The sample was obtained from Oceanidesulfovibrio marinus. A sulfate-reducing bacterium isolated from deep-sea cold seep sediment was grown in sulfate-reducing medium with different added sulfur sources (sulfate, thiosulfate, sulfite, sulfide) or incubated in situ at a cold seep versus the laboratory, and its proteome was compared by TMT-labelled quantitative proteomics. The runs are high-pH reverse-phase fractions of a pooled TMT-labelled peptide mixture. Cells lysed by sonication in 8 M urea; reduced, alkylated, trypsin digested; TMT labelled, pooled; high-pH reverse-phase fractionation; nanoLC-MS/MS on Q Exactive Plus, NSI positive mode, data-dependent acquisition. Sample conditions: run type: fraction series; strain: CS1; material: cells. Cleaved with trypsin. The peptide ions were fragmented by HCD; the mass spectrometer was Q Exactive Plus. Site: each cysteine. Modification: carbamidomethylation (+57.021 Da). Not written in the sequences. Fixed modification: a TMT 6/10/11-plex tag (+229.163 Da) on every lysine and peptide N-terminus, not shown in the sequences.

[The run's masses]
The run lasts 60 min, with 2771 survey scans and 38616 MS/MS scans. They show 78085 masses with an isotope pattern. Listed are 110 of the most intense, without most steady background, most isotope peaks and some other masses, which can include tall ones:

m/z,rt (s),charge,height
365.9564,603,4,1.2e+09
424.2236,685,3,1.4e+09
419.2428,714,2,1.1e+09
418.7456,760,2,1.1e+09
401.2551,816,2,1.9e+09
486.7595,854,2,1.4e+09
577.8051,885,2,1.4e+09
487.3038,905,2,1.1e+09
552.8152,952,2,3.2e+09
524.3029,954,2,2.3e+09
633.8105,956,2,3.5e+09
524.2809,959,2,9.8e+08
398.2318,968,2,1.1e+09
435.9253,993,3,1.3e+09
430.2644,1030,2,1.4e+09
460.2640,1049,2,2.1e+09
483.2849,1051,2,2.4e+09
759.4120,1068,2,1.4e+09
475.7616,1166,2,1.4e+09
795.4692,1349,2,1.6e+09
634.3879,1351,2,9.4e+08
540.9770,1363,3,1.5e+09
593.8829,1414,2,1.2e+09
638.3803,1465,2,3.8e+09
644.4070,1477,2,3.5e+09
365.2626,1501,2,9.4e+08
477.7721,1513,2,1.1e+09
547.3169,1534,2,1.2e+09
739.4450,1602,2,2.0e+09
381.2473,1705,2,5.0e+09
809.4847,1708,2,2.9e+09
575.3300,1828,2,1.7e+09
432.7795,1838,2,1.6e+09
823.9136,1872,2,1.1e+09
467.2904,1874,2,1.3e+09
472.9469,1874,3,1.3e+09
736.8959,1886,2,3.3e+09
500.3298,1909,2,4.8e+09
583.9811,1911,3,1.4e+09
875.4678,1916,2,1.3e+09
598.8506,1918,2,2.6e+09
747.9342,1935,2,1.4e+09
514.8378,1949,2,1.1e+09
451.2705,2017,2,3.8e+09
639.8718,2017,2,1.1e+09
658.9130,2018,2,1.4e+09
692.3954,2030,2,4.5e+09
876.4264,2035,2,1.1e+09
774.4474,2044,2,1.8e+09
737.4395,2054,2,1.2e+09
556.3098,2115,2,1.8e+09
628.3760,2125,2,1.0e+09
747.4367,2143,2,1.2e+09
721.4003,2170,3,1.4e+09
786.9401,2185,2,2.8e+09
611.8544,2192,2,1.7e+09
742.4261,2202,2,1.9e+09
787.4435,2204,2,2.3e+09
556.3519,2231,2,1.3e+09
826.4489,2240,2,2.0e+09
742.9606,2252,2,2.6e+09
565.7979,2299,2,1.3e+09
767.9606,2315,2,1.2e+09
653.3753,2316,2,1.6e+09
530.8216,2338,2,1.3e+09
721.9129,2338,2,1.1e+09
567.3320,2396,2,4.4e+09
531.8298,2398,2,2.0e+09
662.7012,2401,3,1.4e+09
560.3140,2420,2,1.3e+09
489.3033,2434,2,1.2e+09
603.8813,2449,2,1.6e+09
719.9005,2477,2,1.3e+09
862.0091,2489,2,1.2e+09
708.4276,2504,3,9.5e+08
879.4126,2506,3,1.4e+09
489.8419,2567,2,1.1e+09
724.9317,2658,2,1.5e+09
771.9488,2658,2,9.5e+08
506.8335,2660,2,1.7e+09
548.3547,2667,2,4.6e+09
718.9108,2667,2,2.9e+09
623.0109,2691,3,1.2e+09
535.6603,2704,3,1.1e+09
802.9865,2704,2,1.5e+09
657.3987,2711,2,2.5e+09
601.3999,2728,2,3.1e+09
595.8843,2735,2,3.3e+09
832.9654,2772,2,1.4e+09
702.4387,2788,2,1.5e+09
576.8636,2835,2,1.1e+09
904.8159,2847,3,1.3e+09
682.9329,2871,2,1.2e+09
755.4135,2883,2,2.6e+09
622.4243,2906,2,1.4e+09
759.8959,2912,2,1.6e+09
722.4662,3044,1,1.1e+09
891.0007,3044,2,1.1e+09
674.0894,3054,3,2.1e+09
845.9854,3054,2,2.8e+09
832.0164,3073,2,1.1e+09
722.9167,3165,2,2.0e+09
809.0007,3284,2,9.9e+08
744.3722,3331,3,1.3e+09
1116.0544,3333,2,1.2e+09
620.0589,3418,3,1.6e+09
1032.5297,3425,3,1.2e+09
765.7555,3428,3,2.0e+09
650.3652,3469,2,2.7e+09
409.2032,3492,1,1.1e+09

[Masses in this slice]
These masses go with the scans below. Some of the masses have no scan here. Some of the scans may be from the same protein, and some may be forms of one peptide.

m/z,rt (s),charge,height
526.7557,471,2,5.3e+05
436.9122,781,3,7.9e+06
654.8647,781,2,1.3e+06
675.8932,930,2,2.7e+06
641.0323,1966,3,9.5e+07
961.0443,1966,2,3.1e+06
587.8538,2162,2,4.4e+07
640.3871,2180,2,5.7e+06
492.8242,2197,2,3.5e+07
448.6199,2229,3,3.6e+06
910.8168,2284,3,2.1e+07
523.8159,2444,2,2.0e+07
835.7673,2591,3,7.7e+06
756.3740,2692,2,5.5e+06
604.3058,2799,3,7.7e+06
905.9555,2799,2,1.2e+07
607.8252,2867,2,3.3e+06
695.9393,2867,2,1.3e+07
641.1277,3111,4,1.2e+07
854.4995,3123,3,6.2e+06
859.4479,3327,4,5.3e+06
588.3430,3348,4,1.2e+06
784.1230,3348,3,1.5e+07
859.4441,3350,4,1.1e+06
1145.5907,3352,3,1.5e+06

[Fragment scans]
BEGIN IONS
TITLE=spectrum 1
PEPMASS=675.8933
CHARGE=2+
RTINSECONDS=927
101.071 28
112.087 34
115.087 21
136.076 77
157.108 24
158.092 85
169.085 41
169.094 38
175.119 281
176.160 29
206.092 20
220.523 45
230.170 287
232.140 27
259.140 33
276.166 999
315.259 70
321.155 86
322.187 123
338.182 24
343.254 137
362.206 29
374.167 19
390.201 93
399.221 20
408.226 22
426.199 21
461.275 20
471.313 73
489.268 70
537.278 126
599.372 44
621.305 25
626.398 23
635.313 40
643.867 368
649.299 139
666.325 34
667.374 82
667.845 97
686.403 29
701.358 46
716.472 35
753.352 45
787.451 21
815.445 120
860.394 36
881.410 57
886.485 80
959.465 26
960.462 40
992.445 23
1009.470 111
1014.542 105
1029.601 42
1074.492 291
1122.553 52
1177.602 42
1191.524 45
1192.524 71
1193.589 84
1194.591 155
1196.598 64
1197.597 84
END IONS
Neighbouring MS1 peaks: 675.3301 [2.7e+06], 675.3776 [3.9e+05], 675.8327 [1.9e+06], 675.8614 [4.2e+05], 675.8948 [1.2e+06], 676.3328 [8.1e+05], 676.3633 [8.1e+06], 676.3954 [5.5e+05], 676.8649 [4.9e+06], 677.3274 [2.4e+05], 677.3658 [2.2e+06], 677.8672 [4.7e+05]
Leading candidate: no reliable match
Part of the spectrum fits: LQQSEAQYR (2+, m/z 676.36): 175.119 is y1, 338.182 is y2, 471.313 is b2, 537.278 is y4, 599.372 is b3, 666.325 is y5, 686.403 is b4, 753.352 is y6, 815.445 is b5, 881.410 is y7, 886.485 is b6, 1009.470 is y8, 1014.542 is b7, 1177.602 is b8

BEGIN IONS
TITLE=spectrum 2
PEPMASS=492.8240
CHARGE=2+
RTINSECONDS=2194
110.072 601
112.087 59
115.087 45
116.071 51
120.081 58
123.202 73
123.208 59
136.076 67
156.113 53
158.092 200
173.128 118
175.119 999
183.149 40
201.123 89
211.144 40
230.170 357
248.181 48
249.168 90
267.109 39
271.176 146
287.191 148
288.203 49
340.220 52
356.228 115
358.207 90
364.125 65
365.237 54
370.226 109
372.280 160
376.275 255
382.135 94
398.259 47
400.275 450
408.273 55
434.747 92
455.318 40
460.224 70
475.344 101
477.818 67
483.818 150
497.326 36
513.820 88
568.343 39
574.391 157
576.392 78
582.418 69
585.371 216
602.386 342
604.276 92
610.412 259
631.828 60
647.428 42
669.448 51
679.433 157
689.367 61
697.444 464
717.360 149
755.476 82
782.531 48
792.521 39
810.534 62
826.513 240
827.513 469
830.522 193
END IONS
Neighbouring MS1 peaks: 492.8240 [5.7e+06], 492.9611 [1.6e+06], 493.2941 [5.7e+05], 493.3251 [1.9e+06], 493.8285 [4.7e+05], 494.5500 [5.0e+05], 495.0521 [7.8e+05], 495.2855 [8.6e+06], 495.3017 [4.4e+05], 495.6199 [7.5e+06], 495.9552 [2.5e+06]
Leading candidate: GLPLSIR (50%) / GLPLSLR (50%)
The sequence fits with Ile and with Leu.
From: BCCT family transporter (DQK91_16910, A0A6P1ZCM1)
Fragment annotation for the leading candidate: 175.119 is y1 +R, 288.203 is y2 +I, 585.371 is y5 +PLS, 287.191 is b1 +G, 400.275 is b2 +L, 497.326 is b3 +P, 610.412 is b4 +L, 697.444 is b5 +S, 810.534 is b6 +I, 158.092 is y1-17, 271.176 is y2-17, 358.207 is y3-17, 568.343 is y5-17, 679.433 is b5-18, 792.521 is b6-18, 372.280 is a2, 582.418 is a4, 669.448 is a5, 782.531 is a6, 483.818 is parent-18^2, 173.128 is LS-28 internal, 183.149 is LP-28 internal, 201.123 is LS internal, 211.144 is LP internal, 112.087 is imm(R-17), 230.170 is intact tag

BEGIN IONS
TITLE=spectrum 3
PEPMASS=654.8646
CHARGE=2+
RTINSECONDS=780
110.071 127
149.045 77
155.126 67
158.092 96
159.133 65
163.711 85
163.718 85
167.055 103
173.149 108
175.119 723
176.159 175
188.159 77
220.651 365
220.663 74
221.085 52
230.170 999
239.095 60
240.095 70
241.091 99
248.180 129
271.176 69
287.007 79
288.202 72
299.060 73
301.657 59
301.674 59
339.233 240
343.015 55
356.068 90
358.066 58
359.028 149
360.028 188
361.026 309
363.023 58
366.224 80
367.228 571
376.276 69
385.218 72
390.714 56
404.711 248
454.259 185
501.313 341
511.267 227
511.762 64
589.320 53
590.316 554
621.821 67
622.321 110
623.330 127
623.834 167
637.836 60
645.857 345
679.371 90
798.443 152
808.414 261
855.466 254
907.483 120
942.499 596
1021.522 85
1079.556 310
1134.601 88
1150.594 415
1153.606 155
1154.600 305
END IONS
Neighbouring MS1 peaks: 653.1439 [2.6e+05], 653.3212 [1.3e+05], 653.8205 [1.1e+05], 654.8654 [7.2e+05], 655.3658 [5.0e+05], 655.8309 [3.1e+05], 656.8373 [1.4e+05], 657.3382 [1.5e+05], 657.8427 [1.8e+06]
Leading candidate: HSGPAEVNLR (99%)
From: DNA polymerase III subunit alpha (dnaE, A0A6M4XA19)
Fragment annotation: 175.119 is y1 +R, 288.202 is y2 +L, 501.313 is y4 +VN, 798.443 is y7 +PAE, 855.466 is y8 +G, 942.499 is y9 +S, 367.228 is b1 +H, 454.259 is b2 +S, 679.371 is b5 +GPA, 808.414 is b6 +E, 404.711 is b6^2, 907.483 is b7 +V, 1021.522 is b8 +N, 511.267 is b8^2, 1134.601 is b9 +L, 158.092 is y1-17, 271.176 is y2-17, 385.218 is y3-17, 339.233 is a1, 645.857 is parent-18^2, 110.071 is imm(H), 230.170 is intact tag

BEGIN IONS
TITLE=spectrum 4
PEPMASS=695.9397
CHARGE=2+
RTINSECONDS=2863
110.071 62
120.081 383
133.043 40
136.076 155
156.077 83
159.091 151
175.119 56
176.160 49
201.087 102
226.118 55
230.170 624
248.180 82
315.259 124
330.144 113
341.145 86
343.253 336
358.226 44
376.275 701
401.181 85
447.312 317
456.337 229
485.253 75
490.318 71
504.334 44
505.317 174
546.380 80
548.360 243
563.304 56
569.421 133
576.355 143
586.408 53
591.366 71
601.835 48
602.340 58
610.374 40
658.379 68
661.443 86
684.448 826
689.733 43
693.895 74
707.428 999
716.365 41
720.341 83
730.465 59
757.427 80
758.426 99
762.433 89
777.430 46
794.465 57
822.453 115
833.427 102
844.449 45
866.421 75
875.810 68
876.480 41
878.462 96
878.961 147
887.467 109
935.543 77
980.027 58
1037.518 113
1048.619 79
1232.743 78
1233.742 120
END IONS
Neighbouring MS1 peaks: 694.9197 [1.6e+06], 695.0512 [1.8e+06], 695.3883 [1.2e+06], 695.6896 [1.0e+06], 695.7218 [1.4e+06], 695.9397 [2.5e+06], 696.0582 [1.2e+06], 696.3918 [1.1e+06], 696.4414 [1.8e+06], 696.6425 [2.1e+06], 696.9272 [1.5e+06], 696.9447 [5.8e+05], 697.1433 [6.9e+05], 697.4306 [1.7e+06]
Leading candidate: LLLDPYAK (99%)
From: Glycogen debranching enzyme GlgX (glgX, A0A6P1ZEC9)
Fragment annotation: 376.275 is y1 +K, 447.312 is y2 +A, 610.374 is y3 +Y, 707.428 is y4 +P, 822.453 is y5 +D, 935.543 is y6 +L, 1048.619 is y7 +L, 343.253 is b1 +L, 456.337 is b2 +L, 569.421 is b3 +L, 684.448 is b4 +D, 315.259 is a1, 136.076 is imm(Y), 230.170 is intact tag
Further peaks fit a co-eluting peptide: ETMELFGLACDSQK (3+, m/z 696.36): 504.334 is y2, 591.366 is y3, 720.341 is b4, 833.427 is b5, 866.421 is y5, 1037.518 is b7

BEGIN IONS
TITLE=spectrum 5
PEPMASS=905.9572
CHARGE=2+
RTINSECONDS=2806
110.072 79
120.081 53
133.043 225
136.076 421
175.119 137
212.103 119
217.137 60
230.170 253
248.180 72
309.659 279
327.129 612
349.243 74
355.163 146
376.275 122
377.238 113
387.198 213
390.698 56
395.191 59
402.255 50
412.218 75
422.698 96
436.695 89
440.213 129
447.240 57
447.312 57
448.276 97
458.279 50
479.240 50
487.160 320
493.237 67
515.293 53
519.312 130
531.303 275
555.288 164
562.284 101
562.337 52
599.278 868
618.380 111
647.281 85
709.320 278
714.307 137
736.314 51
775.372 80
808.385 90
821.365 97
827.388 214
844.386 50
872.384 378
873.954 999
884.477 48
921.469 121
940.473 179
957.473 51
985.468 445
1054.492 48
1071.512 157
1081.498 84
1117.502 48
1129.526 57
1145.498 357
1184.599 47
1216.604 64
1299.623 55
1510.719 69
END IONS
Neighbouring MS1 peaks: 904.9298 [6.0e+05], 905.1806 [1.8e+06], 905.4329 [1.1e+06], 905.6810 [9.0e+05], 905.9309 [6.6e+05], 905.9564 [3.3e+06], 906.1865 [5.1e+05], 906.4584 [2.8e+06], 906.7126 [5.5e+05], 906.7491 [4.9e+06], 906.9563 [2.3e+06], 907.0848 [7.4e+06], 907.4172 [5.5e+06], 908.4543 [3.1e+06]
Leading candidate: FAAVGM[Oxidation]VDEDLGWR (99%)
From: HAMP domain-containing protein (E8L03_19785, A0ABX6NLB8)
Fragment annotation: 175.119 is y1 +R, 531.303 is y4 +LGW, 775.372 is y6 +ED, 377.238 is b1 +F, 448.276 is b2 +A, 519.312 is b3 +A, 618.380 is b4 +V, 872.384 is y7-18, 436.695 is y7-18^2, 1129.526 is y10-64, 1299.623 is y12-64, 709.320 is y13-17^2, 1216.604 is b10-64, 349.243 is a1, 873.954 is parent-64^2, 120.081 is imm(F), 230.170 is intact tag

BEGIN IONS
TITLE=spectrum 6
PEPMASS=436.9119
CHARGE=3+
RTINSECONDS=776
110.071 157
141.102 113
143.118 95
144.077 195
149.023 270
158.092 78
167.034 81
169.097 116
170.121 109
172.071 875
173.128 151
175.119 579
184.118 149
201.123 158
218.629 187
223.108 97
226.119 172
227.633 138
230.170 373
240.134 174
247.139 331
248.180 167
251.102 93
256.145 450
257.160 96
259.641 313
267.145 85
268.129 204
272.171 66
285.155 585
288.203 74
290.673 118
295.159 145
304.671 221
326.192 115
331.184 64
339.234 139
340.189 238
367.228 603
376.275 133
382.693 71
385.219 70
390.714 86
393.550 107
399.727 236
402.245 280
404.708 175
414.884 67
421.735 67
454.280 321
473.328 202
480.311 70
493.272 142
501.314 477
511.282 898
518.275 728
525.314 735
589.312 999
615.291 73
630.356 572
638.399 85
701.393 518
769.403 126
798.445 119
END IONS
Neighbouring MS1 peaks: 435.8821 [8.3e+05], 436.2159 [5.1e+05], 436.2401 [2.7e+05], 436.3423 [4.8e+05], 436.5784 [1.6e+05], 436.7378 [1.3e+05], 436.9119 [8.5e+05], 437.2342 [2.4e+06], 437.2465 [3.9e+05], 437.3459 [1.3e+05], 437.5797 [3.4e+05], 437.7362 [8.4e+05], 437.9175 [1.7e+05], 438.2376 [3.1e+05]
The same neutral mass as scan 3, in a different charge state and at about the same time. The peaks in common include scan 3's b1, b6^2, y1, y2, y4 and y7.
Leading candidate: HSGPAEVNLR (99%)
From: DNA polymerase III subunit alpha (dnaE, A0A6M4XA19)
Fragment annotation: 175.119 is y1 +R, 288.203 is y2 +L, 402.245 is y3 +N, 501.314 is y4 +V, 630.356 is y5 +E, 701.393 is y6 +A, 798.445 is y7 +P, 399.727 is y7^2, 367.228 is b1 +H, 184.118 is b1^2, 227.633 is b2^2 +S, 511.282 is b3 +G, 256.145 is b3^2, 304.671 is b4^2 +P, 340.189 is b5^2 +A, 404.708 is b6^2 +E, 158.092 is y1-17, 385.219 is y3-17, 218.629 is b2-18^2, 493.272 is b3-18, 247.139 is b3-18^2, 331.184 is b5-18^2, 339.234 is a1, 141.102 is PA-28 internal, 169.097 is PA internal, 226.119 is GPA internal, 110.071 is imm(H), 230.170 is intact tag

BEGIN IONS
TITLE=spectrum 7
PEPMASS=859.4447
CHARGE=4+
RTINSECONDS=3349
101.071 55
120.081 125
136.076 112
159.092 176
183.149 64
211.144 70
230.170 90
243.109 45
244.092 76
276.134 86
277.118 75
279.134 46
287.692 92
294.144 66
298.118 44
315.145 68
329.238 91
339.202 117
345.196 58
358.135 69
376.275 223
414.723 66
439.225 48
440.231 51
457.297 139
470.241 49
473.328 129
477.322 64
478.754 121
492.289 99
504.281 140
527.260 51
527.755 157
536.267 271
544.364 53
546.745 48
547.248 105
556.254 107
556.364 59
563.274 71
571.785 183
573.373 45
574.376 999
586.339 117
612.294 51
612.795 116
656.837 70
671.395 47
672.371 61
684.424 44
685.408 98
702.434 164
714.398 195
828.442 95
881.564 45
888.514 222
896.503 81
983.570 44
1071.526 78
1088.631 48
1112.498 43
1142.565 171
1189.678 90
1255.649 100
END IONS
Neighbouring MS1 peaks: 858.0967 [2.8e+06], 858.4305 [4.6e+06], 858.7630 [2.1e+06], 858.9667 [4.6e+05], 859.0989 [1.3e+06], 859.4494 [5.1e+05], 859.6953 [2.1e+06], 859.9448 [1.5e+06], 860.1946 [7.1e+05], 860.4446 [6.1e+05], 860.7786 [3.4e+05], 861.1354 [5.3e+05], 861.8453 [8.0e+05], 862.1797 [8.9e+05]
Leading candidate: VQEQNQDALGASDEDVFAVTSLWQPTK (99%)
From: Translational regulator CsrA (csrA, A0A6P1ZGM1)
Fragment annotation: 376.275 is y1 +K, 477.322 is y2 +T, 574.376 is y3 +P, 287.692 is y3^2, 702.434 is y4 +Q, 888.514 is y5 +W, 1088.631 is y7 +SL, 1189.678 is y8 +T, 329.238 is b1 +V, 457.297 is b2 +Q, 586.339 is b3 +E, 714.398 is b4 +Q, 828.442 is b5 +N, 1071.526 is b7 +QD, 1142.565 is b8 +A, 1255.649 is b9 +L, 556.364 is y3-18, 684.424 is y4-18, 685.408 is y4-17, 671.395 is y10-18^2, 243.109 is QN internal, 244.092 is QD internal, 315.145 is WQ internal, 358.135 is NQD internal, 101.071 is imm(Q), 120.081 is imm(F), 159.092 is imm(W), 230.170 is intact tag

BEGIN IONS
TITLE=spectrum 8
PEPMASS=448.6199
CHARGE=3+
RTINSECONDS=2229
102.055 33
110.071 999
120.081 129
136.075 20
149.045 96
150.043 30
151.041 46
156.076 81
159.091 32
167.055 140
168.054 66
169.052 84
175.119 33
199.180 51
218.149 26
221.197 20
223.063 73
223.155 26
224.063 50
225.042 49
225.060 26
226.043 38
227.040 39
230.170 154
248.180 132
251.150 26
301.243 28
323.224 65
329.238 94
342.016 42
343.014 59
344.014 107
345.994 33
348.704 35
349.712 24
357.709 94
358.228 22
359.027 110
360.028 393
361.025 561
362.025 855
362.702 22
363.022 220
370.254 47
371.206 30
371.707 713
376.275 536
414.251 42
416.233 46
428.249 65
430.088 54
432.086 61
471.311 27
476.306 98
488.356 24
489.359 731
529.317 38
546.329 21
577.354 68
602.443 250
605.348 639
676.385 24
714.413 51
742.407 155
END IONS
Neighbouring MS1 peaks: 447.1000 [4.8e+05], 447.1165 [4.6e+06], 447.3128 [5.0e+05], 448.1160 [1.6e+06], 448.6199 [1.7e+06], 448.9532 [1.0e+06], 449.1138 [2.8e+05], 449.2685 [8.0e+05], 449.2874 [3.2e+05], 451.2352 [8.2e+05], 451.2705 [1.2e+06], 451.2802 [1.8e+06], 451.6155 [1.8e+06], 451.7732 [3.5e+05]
Leading candidate: VFEHLIK (99%)
From: DNA polymerase III subunit alpha (dnaE, A0A6M4XA19)
Fragment annotation: 376.275 is y1 +K, 489.359 is y2 +I, 602.443 is y3 +L, 370.254 is y4^2 +H, 329.238 is b1 +V, 476.306 is b2 +F, 605.348 is b3 +E, 742.407 is b4 +H, 371.707 is b4^2, 428.249 is b5^2 +L, 362.702 is b4-18^2, 301.243 is a1, 577.354 is a3, 714.413 is a4, 223.155 is HL-28 internal, 251.150 is HL internal, 102.055 is imm(E), 110.071 is imm(H), 120.081 is imm(F), 230.170 is intact tag

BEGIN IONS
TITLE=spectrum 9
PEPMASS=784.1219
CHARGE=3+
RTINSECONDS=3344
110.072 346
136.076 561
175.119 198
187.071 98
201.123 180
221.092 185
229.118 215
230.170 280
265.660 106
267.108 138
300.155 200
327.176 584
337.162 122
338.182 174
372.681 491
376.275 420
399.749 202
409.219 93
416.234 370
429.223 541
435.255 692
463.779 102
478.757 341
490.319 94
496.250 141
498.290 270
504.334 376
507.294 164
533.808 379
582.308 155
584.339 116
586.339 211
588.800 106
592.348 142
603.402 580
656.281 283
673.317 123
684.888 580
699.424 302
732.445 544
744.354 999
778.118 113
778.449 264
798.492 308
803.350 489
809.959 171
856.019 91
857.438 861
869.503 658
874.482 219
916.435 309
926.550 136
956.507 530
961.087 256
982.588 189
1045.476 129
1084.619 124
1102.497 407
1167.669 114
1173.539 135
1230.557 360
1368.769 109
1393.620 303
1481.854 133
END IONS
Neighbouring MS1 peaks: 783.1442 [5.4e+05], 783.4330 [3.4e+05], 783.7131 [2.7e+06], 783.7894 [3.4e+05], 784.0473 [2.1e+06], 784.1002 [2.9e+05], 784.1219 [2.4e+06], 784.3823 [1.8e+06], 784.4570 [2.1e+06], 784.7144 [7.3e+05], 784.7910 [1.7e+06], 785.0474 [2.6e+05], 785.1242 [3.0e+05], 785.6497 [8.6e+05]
Leading candidate: LGADIVQSAVNAIHEVQK (99%)
From: HAMP domain-containing protein (E8L03_19785, A0ABX6NLB8)
Fragment annotation: 376.275 is y1 +K, 504.334 is y2 +Q, 603.402 is y3 +V, 732.445 is y4 +E, 869.503 is y5 +H, 435.255 is y5^2, 982.588 is y6 +I, 1167.669 is y8 +NA, 584.339 is y8^2, 586.339 is b4, 699.424 is b5 +I, 798.492 is b6 +V, 926.550 is b7 +Q, 1084.619 is b9 +SA, 1368.769 is b12 +VNA, 1481.854 is b13 +I, 809.959 is b14^2 +H, 874.482 is b15^2 +E, 778.118 is parent-18^3, 778.449 is parent-17^3, 300.155 is ADI internal, 110.072 is imm(H), 230.170 is intact tag
Further peaks fit a co-eluting peptide: ADPCALVYGAGELFCSAYR (3+, m/z 783.71): 175.119 is y1, 338.182 is y2, 409.219 is y3, 416.234 is b2, 496.250 is y4, 656.281 is y5, 673.317 is b4, 744.354 is b5, 803.350 is y6, 857.438 is b6, 916.435 is y7, 956.507 is b7, 1045.476 is y8, 1102.497 is y9, 1173.539 is y10, 1230.557 is y11, 1393.620 is y12

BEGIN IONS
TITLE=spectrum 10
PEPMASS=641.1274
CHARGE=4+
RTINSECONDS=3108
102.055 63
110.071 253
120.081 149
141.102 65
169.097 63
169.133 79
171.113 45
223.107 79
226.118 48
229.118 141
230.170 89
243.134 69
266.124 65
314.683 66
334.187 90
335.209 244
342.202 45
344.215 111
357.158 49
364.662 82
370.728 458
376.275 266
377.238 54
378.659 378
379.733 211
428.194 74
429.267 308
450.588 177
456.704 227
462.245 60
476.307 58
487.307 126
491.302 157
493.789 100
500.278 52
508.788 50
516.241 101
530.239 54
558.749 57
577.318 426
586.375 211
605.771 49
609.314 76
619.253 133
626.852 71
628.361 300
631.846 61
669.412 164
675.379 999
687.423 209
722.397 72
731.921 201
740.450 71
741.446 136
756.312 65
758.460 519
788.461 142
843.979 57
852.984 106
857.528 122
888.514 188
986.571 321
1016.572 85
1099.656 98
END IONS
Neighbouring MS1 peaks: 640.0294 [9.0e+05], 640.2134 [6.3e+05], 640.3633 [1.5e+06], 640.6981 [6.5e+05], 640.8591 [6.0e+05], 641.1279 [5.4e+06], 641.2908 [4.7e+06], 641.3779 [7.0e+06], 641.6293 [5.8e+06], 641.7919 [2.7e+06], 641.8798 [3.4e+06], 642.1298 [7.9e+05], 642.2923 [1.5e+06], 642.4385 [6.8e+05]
Leading candidate: SLGVTAVELLPVHQFIHDK (99%)
From: Glycogen debranching enzyme GlgX (glgX, A0A6P1ZEC9)
Fragment annotation: 376.275 is y1 +K, 491.302 is y2 +D, 628.361 is y3 +H, 314.683 is y3^2, 741.446 is y4 +I, 888.514 is y5 +F, 1016.572 is y6 +Q, 508.788 is y6^2, 577.318 is y7^2 +H, 626.852 is y8^2 +V, 675.379 is y9^2 +P, 450.588 is y9^3, 731.921 is y10^2 +L, 788.461 is y11^2 +L, 852.984 is y12^2 +E, 487.307 is b3 +SLG, 586.375 is b4 +V, 687.423 is b5 +T, 758.460 is b6 +A, 857.528 is b7 +V, 986.571 is b8 +E, 1099.656 is b9 +L, 500.278 is y6-17^2, 843.979 is y12-18^2, 669.412 is b5-18, 740.450 is b6-18, 171.113 is LG internal, 229.118 is VE internal, 243.134 is EL internal, 266.124 is HQ internal, 334.187 is PVH internal, 342.202 is VEL internal, 462.245 is PVHQ internal, 609.314 is PVHQF internal, 722.397 is PVHQFI internal, 102.055 is imm(E), 110.071 is imm(H), 120.081 is imm(F), 230.170 is intact tag

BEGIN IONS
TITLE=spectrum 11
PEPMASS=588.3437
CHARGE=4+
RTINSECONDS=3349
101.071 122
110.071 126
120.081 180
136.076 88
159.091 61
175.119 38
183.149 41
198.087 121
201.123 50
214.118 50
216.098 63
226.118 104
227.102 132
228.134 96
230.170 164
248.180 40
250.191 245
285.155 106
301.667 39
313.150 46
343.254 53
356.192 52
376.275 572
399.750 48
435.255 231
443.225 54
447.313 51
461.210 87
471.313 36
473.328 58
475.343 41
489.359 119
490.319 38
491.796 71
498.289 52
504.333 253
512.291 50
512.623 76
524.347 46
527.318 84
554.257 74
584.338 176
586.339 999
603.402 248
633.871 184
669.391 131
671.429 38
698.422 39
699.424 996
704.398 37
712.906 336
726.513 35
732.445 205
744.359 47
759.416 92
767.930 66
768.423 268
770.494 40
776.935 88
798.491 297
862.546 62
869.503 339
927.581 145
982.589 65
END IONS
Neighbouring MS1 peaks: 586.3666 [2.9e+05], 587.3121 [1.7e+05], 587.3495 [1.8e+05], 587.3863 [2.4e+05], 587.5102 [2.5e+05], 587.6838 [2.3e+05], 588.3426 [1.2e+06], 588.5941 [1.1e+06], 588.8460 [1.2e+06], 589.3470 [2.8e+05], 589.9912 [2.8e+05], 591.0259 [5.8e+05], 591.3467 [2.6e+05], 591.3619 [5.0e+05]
Same neutral mass as scan 9, at another charge and at about the same time. Shared peaks include scan 9's y1, y2, y3, y4, y5, y5^2, y6 and y8^2.
Leading candidate: LGADIVQSAVNAIHEVQK (99%)
From: HAMP domain-containing protein (E8L03_19785, A0ABX6NLB8)
Fragment annotation: 376.275 is y1 +K, 504.333 is y2 +Q, 603.402 is y3 +V, 732.445 is y4 +E, 869.503 is y5 +H, 435.255 is y5^2, 982.589 is y6 +I, 491.796 is y6^2, 527.318 is y7^2 +A, 584.338 is y8^2 +N, 633.871 is y9^2 +V, 669.391 is y10^2 +A, 712.906 is y11^2 +S, 776.935 is y12^2 +Q, 343.254 is b1 +L, 471.313 is b3 +GA, 586.339 is b4 +D, 699.424 is b5 +I, 798.491 is b6 +V, 704.398 is y11-17^2, 767.930 is y12-18^2, 768.423 is y12-17^2, 671.429 is a5, 770.494 is a6, 198.087 is QS-18 internal, 214.118 is VN internal, 216.098 is QS internal, 228.134 is VQ internal, 285.155 is AVN internal, 356.192 is AVNA internal, 101.071 is imm(Q), 110.071 is imm(H), 230.170 is intact tag

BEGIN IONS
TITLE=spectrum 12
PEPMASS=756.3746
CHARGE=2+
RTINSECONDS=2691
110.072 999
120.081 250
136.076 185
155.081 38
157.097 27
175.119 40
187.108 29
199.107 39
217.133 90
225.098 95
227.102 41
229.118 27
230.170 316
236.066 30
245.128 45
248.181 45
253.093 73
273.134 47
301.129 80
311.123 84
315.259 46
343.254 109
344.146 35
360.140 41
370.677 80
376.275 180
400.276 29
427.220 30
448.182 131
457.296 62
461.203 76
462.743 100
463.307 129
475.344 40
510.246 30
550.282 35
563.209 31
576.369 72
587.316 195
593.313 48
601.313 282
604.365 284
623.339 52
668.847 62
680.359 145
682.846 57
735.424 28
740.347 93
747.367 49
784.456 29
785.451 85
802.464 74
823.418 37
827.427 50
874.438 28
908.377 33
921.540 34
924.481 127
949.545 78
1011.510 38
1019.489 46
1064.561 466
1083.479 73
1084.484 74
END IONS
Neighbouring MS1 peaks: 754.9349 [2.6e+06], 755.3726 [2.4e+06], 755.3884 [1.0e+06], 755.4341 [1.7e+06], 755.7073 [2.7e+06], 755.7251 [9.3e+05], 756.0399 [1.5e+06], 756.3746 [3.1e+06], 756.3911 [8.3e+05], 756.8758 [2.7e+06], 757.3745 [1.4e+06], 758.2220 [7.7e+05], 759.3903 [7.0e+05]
Leading candidate: LGGFPTFDHYE (99%)
From: GDP-mannose 4,6-dehydratase (gmd, A0ABX6NAJ8)
Fragment annotation: 311.123 is y2 +YE, 448.182 is y3 +H, 563.209 is y4 +D, 908.377 is y7 +PTF, 343.254 is b1 +L, 400.276 is b2 +G, 457.296 is b3 +G, 604.365 is b4 +F, 802.464 is b6 +PT, 1064.561 is b8 +FD, 601.313 is b9^2 +H, 682.846 is b10^2 +Y, 784.456 is b6-18, 315.259 is a1, 576.369 is a4, 747.367 is parent-18^2, 199.107 is PT internal, 217.133 is FP-28 internal, 225.098 is DH-28 internal, 245.128 is FP internal, 253.093 is DH internal, 273.134 is HY-28 internal, 301.129 is HY internal, 461.203 is PTFD internal, 110.072 is imm(H), 120.081 is imm(F), 136.076 is imm(Y), 230.170 is intact tag

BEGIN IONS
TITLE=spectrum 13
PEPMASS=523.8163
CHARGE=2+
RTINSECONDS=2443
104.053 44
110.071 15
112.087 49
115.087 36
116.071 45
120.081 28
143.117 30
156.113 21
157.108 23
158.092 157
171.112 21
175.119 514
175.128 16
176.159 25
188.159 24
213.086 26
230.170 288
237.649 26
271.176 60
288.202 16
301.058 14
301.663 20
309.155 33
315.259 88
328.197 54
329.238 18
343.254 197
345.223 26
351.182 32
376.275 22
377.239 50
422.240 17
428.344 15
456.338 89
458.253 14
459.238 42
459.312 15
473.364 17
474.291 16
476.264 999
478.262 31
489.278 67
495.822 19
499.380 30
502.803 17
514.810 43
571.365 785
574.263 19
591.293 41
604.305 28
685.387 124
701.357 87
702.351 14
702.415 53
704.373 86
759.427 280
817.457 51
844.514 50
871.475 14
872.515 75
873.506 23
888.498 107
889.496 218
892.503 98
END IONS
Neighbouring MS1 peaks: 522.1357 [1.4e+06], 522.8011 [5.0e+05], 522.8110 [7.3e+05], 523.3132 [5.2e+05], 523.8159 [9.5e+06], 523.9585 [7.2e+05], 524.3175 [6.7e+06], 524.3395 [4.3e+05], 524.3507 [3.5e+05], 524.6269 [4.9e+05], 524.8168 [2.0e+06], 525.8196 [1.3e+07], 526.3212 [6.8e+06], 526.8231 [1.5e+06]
Leading candidate: LIDMGLR (99%)
From: Glycogen debranching enzyme GlgX (glgX, A0A6P1ZEC9)
Fragment annotation: 175.119 is y1 +R, 288.202 is y2 +L, 345.223 is y3 +G, 476.264 is y4 +M, 591.293 is y5 +D, 704.373 is y6 +I, 343.254 is b1 +L, 456.338 is b2 +I, 571.365 is b3 +D, 759.427 is b5 +MG, 872.515 is b6 +L, 157.108 is y1-18, 158.092 is y1-17, 271.176 is y2-17, 328.197 is y3-17, 458.253 is y4-18, 459.238 is y4-17, 574.263 is y5-17, 315.259 is a1, 428.344 is a2, 844.514 is a6, 514.810 is parent-18^2, 143.117 is GL-28 internal, 171.112 is GL internal, 104.053 is imm(M), 112.087 is imm(R-17), 230.170 is intact tag
Further peaks fit a co-eluting peptide: FPPNLAPDISNR (3+, m/z 523.96): 474.291 is b2, 489.278 is y4, 604.305 is y5, 685.387 is b4, 701.357 is y6

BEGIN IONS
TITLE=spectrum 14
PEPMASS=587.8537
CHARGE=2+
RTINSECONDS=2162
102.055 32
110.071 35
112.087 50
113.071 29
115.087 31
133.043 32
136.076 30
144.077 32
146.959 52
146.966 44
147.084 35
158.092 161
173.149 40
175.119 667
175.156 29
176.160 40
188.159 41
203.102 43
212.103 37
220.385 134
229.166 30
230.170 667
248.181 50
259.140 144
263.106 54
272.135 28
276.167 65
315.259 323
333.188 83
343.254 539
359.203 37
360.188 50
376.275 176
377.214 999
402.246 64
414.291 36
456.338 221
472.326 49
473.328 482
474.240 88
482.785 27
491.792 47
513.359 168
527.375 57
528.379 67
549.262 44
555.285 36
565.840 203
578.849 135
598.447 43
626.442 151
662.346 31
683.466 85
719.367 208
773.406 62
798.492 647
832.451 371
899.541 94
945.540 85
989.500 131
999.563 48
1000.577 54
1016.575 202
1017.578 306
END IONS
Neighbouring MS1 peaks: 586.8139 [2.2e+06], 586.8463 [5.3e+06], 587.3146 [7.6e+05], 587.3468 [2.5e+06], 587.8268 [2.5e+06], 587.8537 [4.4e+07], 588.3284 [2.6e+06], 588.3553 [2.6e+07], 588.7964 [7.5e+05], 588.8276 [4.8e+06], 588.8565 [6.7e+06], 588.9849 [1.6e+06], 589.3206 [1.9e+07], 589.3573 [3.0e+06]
Leading candidate: ILGLGDTTR (99%)
From: GDP-mannose 4,6-dehydratase (gmd, A0ABX6NAJ8)
Fragment annotation: 175.119 is y1 +R, 276.167 is y2 +T, 377.214 is y3 +T, 549.262 is y5 +GD, 662.346 is y6 +L, 719.367 is y7 +G, 360.188 is y7^2, 832.451 is y8 +L, 343.254 is b1 +I, 456.338 is b2 +L, 513.359 is b3 +G, 626.442 is b4 +L, 683.466 is b5 +G, 798.492 is b6 +D, 899.541 is b7 +T, 158.092 is y1-17, 259.140 is y2-17, 359.203 is y3-18, 315.259 is a1, 598.447 is a4, 578.849 is parent-18^2, 203.102 is TT internal, 112.087 is imm(R-17), 230.170 is intact tag

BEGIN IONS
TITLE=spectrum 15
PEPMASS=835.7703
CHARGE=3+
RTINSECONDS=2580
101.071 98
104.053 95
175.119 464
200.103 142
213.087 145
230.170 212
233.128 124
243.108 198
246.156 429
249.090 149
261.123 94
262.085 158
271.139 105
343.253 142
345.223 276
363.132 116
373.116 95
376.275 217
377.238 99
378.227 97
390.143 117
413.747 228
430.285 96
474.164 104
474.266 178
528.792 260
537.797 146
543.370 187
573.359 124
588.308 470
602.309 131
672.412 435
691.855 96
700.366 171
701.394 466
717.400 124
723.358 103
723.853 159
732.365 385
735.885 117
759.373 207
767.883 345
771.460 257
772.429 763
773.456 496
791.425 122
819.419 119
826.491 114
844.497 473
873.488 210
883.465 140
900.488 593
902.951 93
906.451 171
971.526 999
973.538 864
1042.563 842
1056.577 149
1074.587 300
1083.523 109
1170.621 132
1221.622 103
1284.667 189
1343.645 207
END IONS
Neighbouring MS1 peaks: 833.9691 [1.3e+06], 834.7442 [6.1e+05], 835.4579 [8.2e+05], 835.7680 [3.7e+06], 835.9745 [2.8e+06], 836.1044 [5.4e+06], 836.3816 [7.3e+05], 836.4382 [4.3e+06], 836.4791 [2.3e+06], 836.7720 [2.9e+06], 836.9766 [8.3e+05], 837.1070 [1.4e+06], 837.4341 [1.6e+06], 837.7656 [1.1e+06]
Leading candidate: ISIETAETM[Oxidation]NQAAQALNEVAR (99%)
From: HAMP domain-containing protein (E8L03_19785, A0ABX6NLB8)
Fragment annotation: 175.119 is y1 +R, 246.156 is y2 +A, 345.223 is y3 +V, 474.266 is y4 +E, 588.308 is y5 +N, 701.394 is y6 +L, 772.429 is y7 +A, 900.488 is y8 +Q, 971.526 is y9 +A, 1042.563 is y10 +A, 1170.621 is y11 +Q, 1284.667 is y12 +N, 343.253 is b1 +I, 430.285 is b2 +S, 543.370 is b3 +I, 672.412 is b4 +E, 773.456 is b5 +T, 844.497 is b6 +A, 973.538 is b7 +E, 1074.587 is b8 +T, 1221.622 is b9 +M[Oxidation], 883.465 is y8-17, 826.491 is b6-18, 1056.577 is b8-18, 200.103 is QA internal, 243.108 is NQ internal, 249.090 is TM[Oxidation] internal, 262.085 is M[Oxidation]N internal, 271.139 is QAA internal, 363.132 is TM[Oxidation]N internal, 390.143 is M[Oxidation]NQ internal, 101.071 is imm(Q), 104.053 is imm(M), 230.170 is intact tag

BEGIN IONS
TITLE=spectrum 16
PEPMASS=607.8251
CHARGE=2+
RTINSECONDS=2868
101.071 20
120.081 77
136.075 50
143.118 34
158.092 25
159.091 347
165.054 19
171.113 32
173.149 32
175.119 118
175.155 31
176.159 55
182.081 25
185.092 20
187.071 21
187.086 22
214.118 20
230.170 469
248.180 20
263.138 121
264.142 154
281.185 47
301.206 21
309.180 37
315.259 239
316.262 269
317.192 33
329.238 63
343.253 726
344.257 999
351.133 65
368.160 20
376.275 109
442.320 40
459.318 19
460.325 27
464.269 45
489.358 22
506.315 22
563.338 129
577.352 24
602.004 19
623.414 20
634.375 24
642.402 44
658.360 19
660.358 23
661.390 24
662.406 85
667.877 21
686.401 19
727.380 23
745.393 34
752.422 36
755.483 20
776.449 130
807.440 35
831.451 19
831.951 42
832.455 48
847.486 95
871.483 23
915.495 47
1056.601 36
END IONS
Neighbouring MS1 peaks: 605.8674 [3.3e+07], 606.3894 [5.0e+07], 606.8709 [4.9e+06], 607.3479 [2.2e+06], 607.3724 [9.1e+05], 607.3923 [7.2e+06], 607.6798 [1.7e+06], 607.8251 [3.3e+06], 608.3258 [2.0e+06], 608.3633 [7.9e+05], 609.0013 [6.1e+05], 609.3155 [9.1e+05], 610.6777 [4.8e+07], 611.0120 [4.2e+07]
Leading candidate: AYVVNAWY (90%)
From: HAMP domain-containing protein (E8L03_19785, A0ABX6NLB8)
Fragment annotation: 182.081 is y1 +Y, 368.160 is y2 +W, 301.206 is b1 +A, 464.269 is b2 +Y, 563.338 is b3 +V, 662.406 is b4 +V, 776.449 is b5 +N, 847.486 is b6 +A, 136.075 is imm(Y), 159.091 is imm(W), 230.170 is intact tag

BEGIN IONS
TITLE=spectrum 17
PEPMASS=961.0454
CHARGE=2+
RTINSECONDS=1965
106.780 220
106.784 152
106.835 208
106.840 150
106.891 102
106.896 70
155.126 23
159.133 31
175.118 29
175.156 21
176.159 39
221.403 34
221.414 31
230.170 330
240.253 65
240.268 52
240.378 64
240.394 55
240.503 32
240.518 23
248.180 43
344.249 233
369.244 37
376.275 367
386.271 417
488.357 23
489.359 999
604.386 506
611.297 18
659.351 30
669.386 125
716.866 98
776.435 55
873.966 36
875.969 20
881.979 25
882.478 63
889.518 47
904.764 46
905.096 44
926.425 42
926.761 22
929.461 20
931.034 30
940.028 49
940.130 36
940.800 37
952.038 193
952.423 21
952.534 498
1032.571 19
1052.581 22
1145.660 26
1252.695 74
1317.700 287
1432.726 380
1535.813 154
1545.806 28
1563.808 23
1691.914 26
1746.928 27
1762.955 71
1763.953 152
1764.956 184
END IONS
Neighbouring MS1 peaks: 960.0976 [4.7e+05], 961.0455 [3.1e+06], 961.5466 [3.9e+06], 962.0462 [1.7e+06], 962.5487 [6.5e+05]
Leading candidate: RPGESLYLGDDIK (99%)
From: Translational regulator CsrA (csrA, A0A6P1ZGM1)
Fragment annotation: 376.275 is y1 +K, 489.359 is y2 +I, 604.386 is y3 +D, 776.435 is y5 +GD, 889.518 is y6 +L, 1052.581 is y7 +Y, 1252.695 is y9 +SL, 1535.813 is y12 +PGE, 386.271 is b1 +R, 669.386 is b4 +PGE, 1032.571 is b7 +SLY, 1145.660 is b8 +L, 1317.700 is b10 +GD, 659.351 is b10^2, 1432.726 is b11 +D, 716.866 is b11^2, 1545.806 is b12 +I, 952.038 is parent-18^2, 952.534 is parent-17^2, 230.170 is intact tag

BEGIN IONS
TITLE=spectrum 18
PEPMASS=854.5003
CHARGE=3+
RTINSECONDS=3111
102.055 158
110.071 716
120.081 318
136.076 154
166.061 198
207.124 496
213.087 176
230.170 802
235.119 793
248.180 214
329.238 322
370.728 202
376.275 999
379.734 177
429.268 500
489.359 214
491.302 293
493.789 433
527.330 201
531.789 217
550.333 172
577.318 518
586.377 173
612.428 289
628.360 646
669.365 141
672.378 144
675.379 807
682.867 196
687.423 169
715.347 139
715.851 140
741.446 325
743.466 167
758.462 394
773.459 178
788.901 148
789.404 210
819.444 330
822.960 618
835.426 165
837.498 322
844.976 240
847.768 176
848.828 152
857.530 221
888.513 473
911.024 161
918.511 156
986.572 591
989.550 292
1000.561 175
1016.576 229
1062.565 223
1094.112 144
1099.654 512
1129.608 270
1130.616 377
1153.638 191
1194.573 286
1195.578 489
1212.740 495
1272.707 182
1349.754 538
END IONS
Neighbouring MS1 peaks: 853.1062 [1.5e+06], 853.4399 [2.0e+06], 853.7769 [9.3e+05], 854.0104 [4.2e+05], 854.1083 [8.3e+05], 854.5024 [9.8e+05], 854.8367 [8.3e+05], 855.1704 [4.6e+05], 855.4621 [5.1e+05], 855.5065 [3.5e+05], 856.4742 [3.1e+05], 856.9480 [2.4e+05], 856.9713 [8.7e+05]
The same neutral mass as scan 10, at another charge and at about the same time. Shared peaks include that scan's y1, y2, y3, y4, y5, y6, y7^2 and y9^2.
Leading candidate: SLGVTAVELLPVHQFIHDK (99%)
From: Glycogen debranching enzyme GlgX (glgX, A0A6P1ZEC9)
Fragment annotation: 376.275 is y1 +K, 491.302 is y2 +D, 628.360 is y3 +H, 741.446 is y4 +I, 888.513 is y5 +F, 1016.576 is y6 +Q, 1153.638 is y7 +H, 577.318 is y7^2, 1349.754 is y9 +PV, 675.379 is y9^2, 586.377 is b4, 687.423 is b5 +T, 758.462 is b6 +A, 857.530 is b7 +V, 986.572 is b8 +E, 1099.654 is b9 +L, 1212.740 is b10 +L, 773.459 is b13^2 +PVH, 837.498 is b14^2 +Q, 911.024 is b15^2 +F, 848.828 is parent-17^3, 102.055 is imm(E), 110.071 is imm(H), 120.081 is imm(F), 230.170 is intact tag

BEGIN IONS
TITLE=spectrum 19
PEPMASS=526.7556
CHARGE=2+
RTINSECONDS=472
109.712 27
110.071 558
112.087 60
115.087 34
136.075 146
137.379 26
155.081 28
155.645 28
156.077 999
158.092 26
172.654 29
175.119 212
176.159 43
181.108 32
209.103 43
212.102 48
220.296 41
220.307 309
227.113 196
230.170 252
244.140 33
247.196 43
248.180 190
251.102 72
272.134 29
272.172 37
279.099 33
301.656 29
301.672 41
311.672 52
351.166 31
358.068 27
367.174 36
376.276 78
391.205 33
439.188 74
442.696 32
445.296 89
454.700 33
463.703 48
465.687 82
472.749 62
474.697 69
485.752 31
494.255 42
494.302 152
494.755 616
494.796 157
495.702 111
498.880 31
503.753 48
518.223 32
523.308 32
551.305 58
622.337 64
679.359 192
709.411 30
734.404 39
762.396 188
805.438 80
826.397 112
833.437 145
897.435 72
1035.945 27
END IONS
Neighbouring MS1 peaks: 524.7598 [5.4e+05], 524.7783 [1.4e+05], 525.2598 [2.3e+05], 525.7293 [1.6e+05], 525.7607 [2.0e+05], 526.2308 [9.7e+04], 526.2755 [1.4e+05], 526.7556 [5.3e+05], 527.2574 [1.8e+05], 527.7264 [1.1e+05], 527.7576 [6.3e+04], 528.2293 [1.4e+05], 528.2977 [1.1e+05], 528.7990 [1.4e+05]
Leading candidate: GTYAGM[Oxidation]AH (99%)
From: Glycogen debranching enzyme GlgX (glgX, A0A6P1ZEC9)
Fragment annotation: 156.077 is y1 +H, 227.113 is y2 +A, 551.305 is b3 +GTY, 622.337 is b4 +A, 679.359 is b5 +G, 826.397 is b6 +M[Oxidation], 897.435 is b7 +A, 209.103 is y2-18, 367.174 is y4-64, 762.396 is b6-64, 833.437 is b7-64, 523.308 is a3, 494.755 is parent-64^2, 110.071 is imm(H), 136.075 is imm(Y), 230.170 is intact tag

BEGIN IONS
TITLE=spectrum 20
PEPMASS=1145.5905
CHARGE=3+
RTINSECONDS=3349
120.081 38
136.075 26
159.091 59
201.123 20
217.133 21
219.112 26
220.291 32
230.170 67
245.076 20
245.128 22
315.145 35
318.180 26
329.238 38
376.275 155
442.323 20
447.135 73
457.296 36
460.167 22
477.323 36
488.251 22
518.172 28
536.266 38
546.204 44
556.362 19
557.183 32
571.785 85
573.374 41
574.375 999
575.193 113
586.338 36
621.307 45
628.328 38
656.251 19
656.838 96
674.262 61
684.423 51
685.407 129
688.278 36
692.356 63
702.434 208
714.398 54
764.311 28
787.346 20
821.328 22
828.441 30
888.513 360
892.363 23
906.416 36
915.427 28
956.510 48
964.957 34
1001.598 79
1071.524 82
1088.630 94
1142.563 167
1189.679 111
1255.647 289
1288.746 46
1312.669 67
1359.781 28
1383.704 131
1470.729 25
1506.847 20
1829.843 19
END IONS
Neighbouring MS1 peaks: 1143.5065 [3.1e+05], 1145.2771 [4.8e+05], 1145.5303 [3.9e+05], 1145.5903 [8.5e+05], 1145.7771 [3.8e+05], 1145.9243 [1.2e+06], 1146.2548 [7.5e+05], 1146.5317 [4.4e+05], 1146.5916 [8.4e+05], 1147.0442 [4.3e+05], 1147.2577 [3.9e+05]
Same neutral mass as scan 7, at another charge and at about the same time. Shared peaks include scan 7's b9, y1, y2, y3, y4, y5, y7 and y8.
Leading candidate: VQEQNQDALGASDEDVFAVTSLWQPTK (99%)
From: Translational regulator CsrA (csrA, A0A6P1ZGM1)
Fragment annotation: 376.275 is y1 +K, 477.323 is y2 +T, 574.375 is y3 +P, 702.434 is y4 +Q, 888.513 is y5 +W, 1001.598 is y6 +L, 1088.630 is y7 +S, 1189.679 is y8 +T, 1288.746 is y9 +V, 1359.781 is y10 +A, 1506.847 is y11 +F, 329.238 is b1 +V, 457.296 is b2 +Q, 586.338 is b3 +E, 714.398 is b4 +Q, 828.441 is b5 +N, 1071.524 is b7 +QD, 1142.563 is b8 +A, 1255.647 is b9 +L, 1312.669 is b10 +G, 1383.704 is b11 +A, 1470.729 is b12 +S, 1829.843 is b15 +DED, 556.362 is y3-18, 684.423 is y4-18, 685.407 is y4-17, 201.123 is VT internal, 219.112 is FA internal, 245.076 is DE internal, 315.145 is WQ internal, 318.180 is VFA internal, 447.135 is SDED internal, 488.251 is TSLW internal, 120.081 is imm(F), 159.091 is imm(W), 230.170 is intact tag

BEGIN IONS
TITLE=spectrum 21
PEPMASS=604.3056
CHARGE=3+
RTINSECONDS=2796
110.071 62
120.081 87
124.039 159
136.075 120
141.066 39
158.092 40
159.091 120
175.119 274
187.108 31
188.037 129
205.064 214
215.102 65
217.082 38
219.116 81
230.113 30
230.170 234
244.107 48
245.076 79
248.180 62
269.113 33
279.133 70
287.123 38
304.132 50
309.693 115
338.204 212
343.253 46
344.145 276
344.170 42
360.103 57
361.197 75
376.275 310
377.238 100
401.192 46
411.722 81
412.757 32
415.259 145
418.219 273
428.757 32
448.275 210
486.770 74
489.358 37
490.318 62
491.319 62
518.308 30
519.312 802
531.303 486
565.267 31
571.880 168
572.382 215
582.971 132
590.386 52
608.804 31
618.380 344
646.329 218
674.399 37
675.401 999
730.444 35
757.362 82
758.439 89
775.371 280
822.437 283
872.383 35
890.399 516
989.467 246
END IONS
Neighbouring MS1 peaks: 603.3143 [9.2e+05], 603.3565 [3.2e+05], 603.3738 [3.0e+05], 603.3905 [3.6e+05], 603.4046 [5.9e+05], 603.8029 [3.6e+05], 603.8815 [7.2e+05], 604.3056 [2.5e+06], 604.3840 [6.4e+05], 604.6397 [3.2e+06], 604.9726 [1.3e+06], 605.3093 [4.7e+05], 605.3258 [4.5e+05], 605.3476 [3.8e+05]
Same neutral mass as scan 5, in a different charge state and at about the same time. Recurring here: that scan's b1, b2, b3, b4, y1, y4 and y6.
Leading candidate: FAAVGM[Oxidation]VDEDLGWR (99%)
From: HAMP domain-containing protein (E8L03_19785, A0ABX6NLB8)
Fragment annotation: 175.119 is y1 +R, 361.197 is y2 +W, 418.219 is y3 +G, 531.303 is y4 +L, 646.329 is y5 +D, 775.371 is y6 +E, 890.399 is y7 +D, 989.467 is y8 +V, 377.238 is b1 +F, 448.275 is b2 +A, 519.312 is b3 +A, 618.380 is b4 +V, 675.401 is b5 +G, 822.437 is b6 +M[Oxidation], 158.092 is y1-17, 344.170 is y2-17, 401.192 is y3-17, 757.362 is y6-18, 872.383 is y7-18, 758.439 is b6-64, 491.319 is a3, 590.386 is a4, 582.971 is parent-64^3, 187.108 is VD-28 internal, 205.064 is GM[Oxidation] internal, 215.102 is VD internal, 217.082 is DE-28 internal, 244.107 is GW internal, 245.076 is DE internal, 304.132 is VGM[Oxidation] internal, 344.145 is VDE internal, 360.103 is DED internal, 120.081 is imm(F), 159.091 is imm(W), 230.170 is intact tag

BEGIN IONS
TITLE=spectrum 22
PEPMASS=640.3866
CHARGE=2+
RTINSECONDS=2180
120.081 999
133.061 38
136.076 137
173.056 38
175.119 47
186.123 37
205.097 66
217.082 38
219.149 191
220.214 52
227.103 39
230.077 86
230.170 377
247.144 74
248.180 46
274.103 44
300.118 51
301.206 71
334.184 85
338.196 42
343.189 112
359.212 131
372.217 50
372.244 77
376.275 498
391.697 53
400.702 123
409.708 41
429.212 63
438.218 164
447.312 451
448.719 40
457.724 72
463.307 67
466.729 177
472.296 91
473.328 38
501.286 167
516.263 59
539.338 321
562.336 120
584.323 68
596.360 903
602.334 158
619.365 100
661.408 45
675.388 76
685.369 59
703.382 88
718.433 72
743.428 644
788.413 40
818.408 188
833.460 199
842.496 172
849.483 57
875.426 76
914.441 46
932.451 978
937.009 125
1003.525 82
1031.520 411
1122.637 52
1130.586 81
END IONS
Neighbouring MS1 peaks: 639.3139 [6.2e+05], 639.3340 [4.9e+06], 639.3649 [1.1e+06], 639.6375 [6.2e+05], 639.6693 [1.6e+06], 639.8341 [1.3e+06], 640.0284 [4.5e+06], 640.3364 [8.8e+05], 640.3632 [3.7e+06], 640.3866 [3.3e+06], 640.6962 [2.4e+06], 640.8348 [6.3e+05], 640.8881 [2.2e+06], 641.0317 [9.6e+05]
Leading candidate: ELFVN[Deamidated]AK (99%)
From: HAMP domain-containing protein (E8L03_19785, A0ABX6NLB8)
Fragment annotation: 376.275 is y1 +K, 447.312 is y2 +A, 562.336 is y3 +N[Deamidated], 661.408 is y4 +V, 359.212 is b1 +E, 472.296 is b2 +L, 619.365 is b3 +F, 718.433 is b4 +V, 833.460 is b5 +N[Deamidated], 120.081 is imm(F), 230.170 is intact tag

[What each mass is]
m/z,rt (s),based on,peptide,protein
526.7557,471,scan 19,GTYAGM[Oxidation]AH,glgX
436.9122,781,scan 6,HSGPAEVNLR,dnaE
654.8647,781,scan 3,HSGPAEVNLR,dnaE
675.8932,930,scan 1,unknown,-
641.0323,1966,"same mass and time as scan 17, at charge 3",RPGESLYLGDDIK,csrA
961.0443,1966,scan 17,RPGESLYLGDDIK,csrA
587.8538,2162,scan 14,ILGLGDTTR,gmd
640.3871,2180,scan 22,ELFVN[Deamidated]AK,HAMP domain-containing protein (A0ABX6NLB8)
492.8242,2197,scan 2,GLPLSIR (I or L uncertain),BCCT family transporter (A0A6P1ZCM1)
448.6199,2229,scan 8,VFEHLIK,dnaE
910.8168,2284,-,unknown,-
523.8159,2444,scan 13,LIDMGLR,glgX
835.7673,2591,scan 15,ISIETAETM[Oxidation]NQAAQALNEVAR,HAMP domain-containing protein (A0ABX6NLB8)
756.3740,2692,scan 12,LGGFPTFDHYE,gmd
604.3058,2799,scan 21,FAAVGM[Oxidation]VDEDLGWR,HAMP domain-containing protein (A0ABX6NLB8)
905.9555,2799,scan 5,FAAVGM[Oxidation]VDEDLGWR,HAMP domain-containing protein (A0ABX6NLB8)
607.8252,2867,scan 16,AYVVNAWY,HAMP domain-containing protein (A0ABX6NLB8)
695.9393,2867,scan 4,LLLDPYAK,glgX
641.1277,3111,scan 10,SLGVTAVELLPVHQFIHDK,glgX
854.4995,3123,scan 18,SLGVTAVELLPVHQFIHDK,glgX
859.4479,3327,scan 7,VQEQNQDALGASDEDVFAVTSLWQPTK,csrA
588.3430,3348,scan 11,LGADIVQSAVNAIHEVQK,HAMP domain-containing protein (A0ABX6NLB8)
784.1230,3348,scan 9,LGADIVQSAVNAIHEVQK,HAMP domain-containing protein (A0ABX6NLB8)
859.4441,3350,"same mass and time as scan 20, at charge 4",VQEQNQDALGASDEDVFAVTSLWQPTK,csrA
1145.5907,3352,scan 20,VQEQNQDALGASDEDVFAVTSLWQPTK,csrA

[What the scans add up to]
- Scans 3, 6 and 8: 2 peptides of DNA polymerase III subunit alpha (dnaE, A0A6M4XA19). These scans cover residues 867-873 and 1108-1117 of its 1175 residues.
- Scans 4, 10, 13, 18 and 19: 4 peptides of Glycogen debranching enzyme GlgX (glgX, A0A6P1ZEC9). These scans cover residues 90-97, 178-185, 194-212 and 214-220 of its 700 residues.
- Scans 5, 9, 11, 15, 16, 21 and 22: 5 peptides of HAMP domain-containing protein (E8L03_19785, A0ABX6NLB8). These scans cover residues 189-196, 270-276, 290-303, 511-528 and 683-703 of its 717 residues.
- Scans 7, 17 and 20: 2 peptides of Translational regulator CsrA (csrA, A0A6P1ZGM1). These scans cover residues 7-19 and 51-77 of its 79 residues.
- Scans 12 and 14: 2 peptides of GDP-mannose 4,6-dehydratase (gmd, A0ABX6NAJ8). These scans cover residues 118-126 and 371-381 of its 381 residues.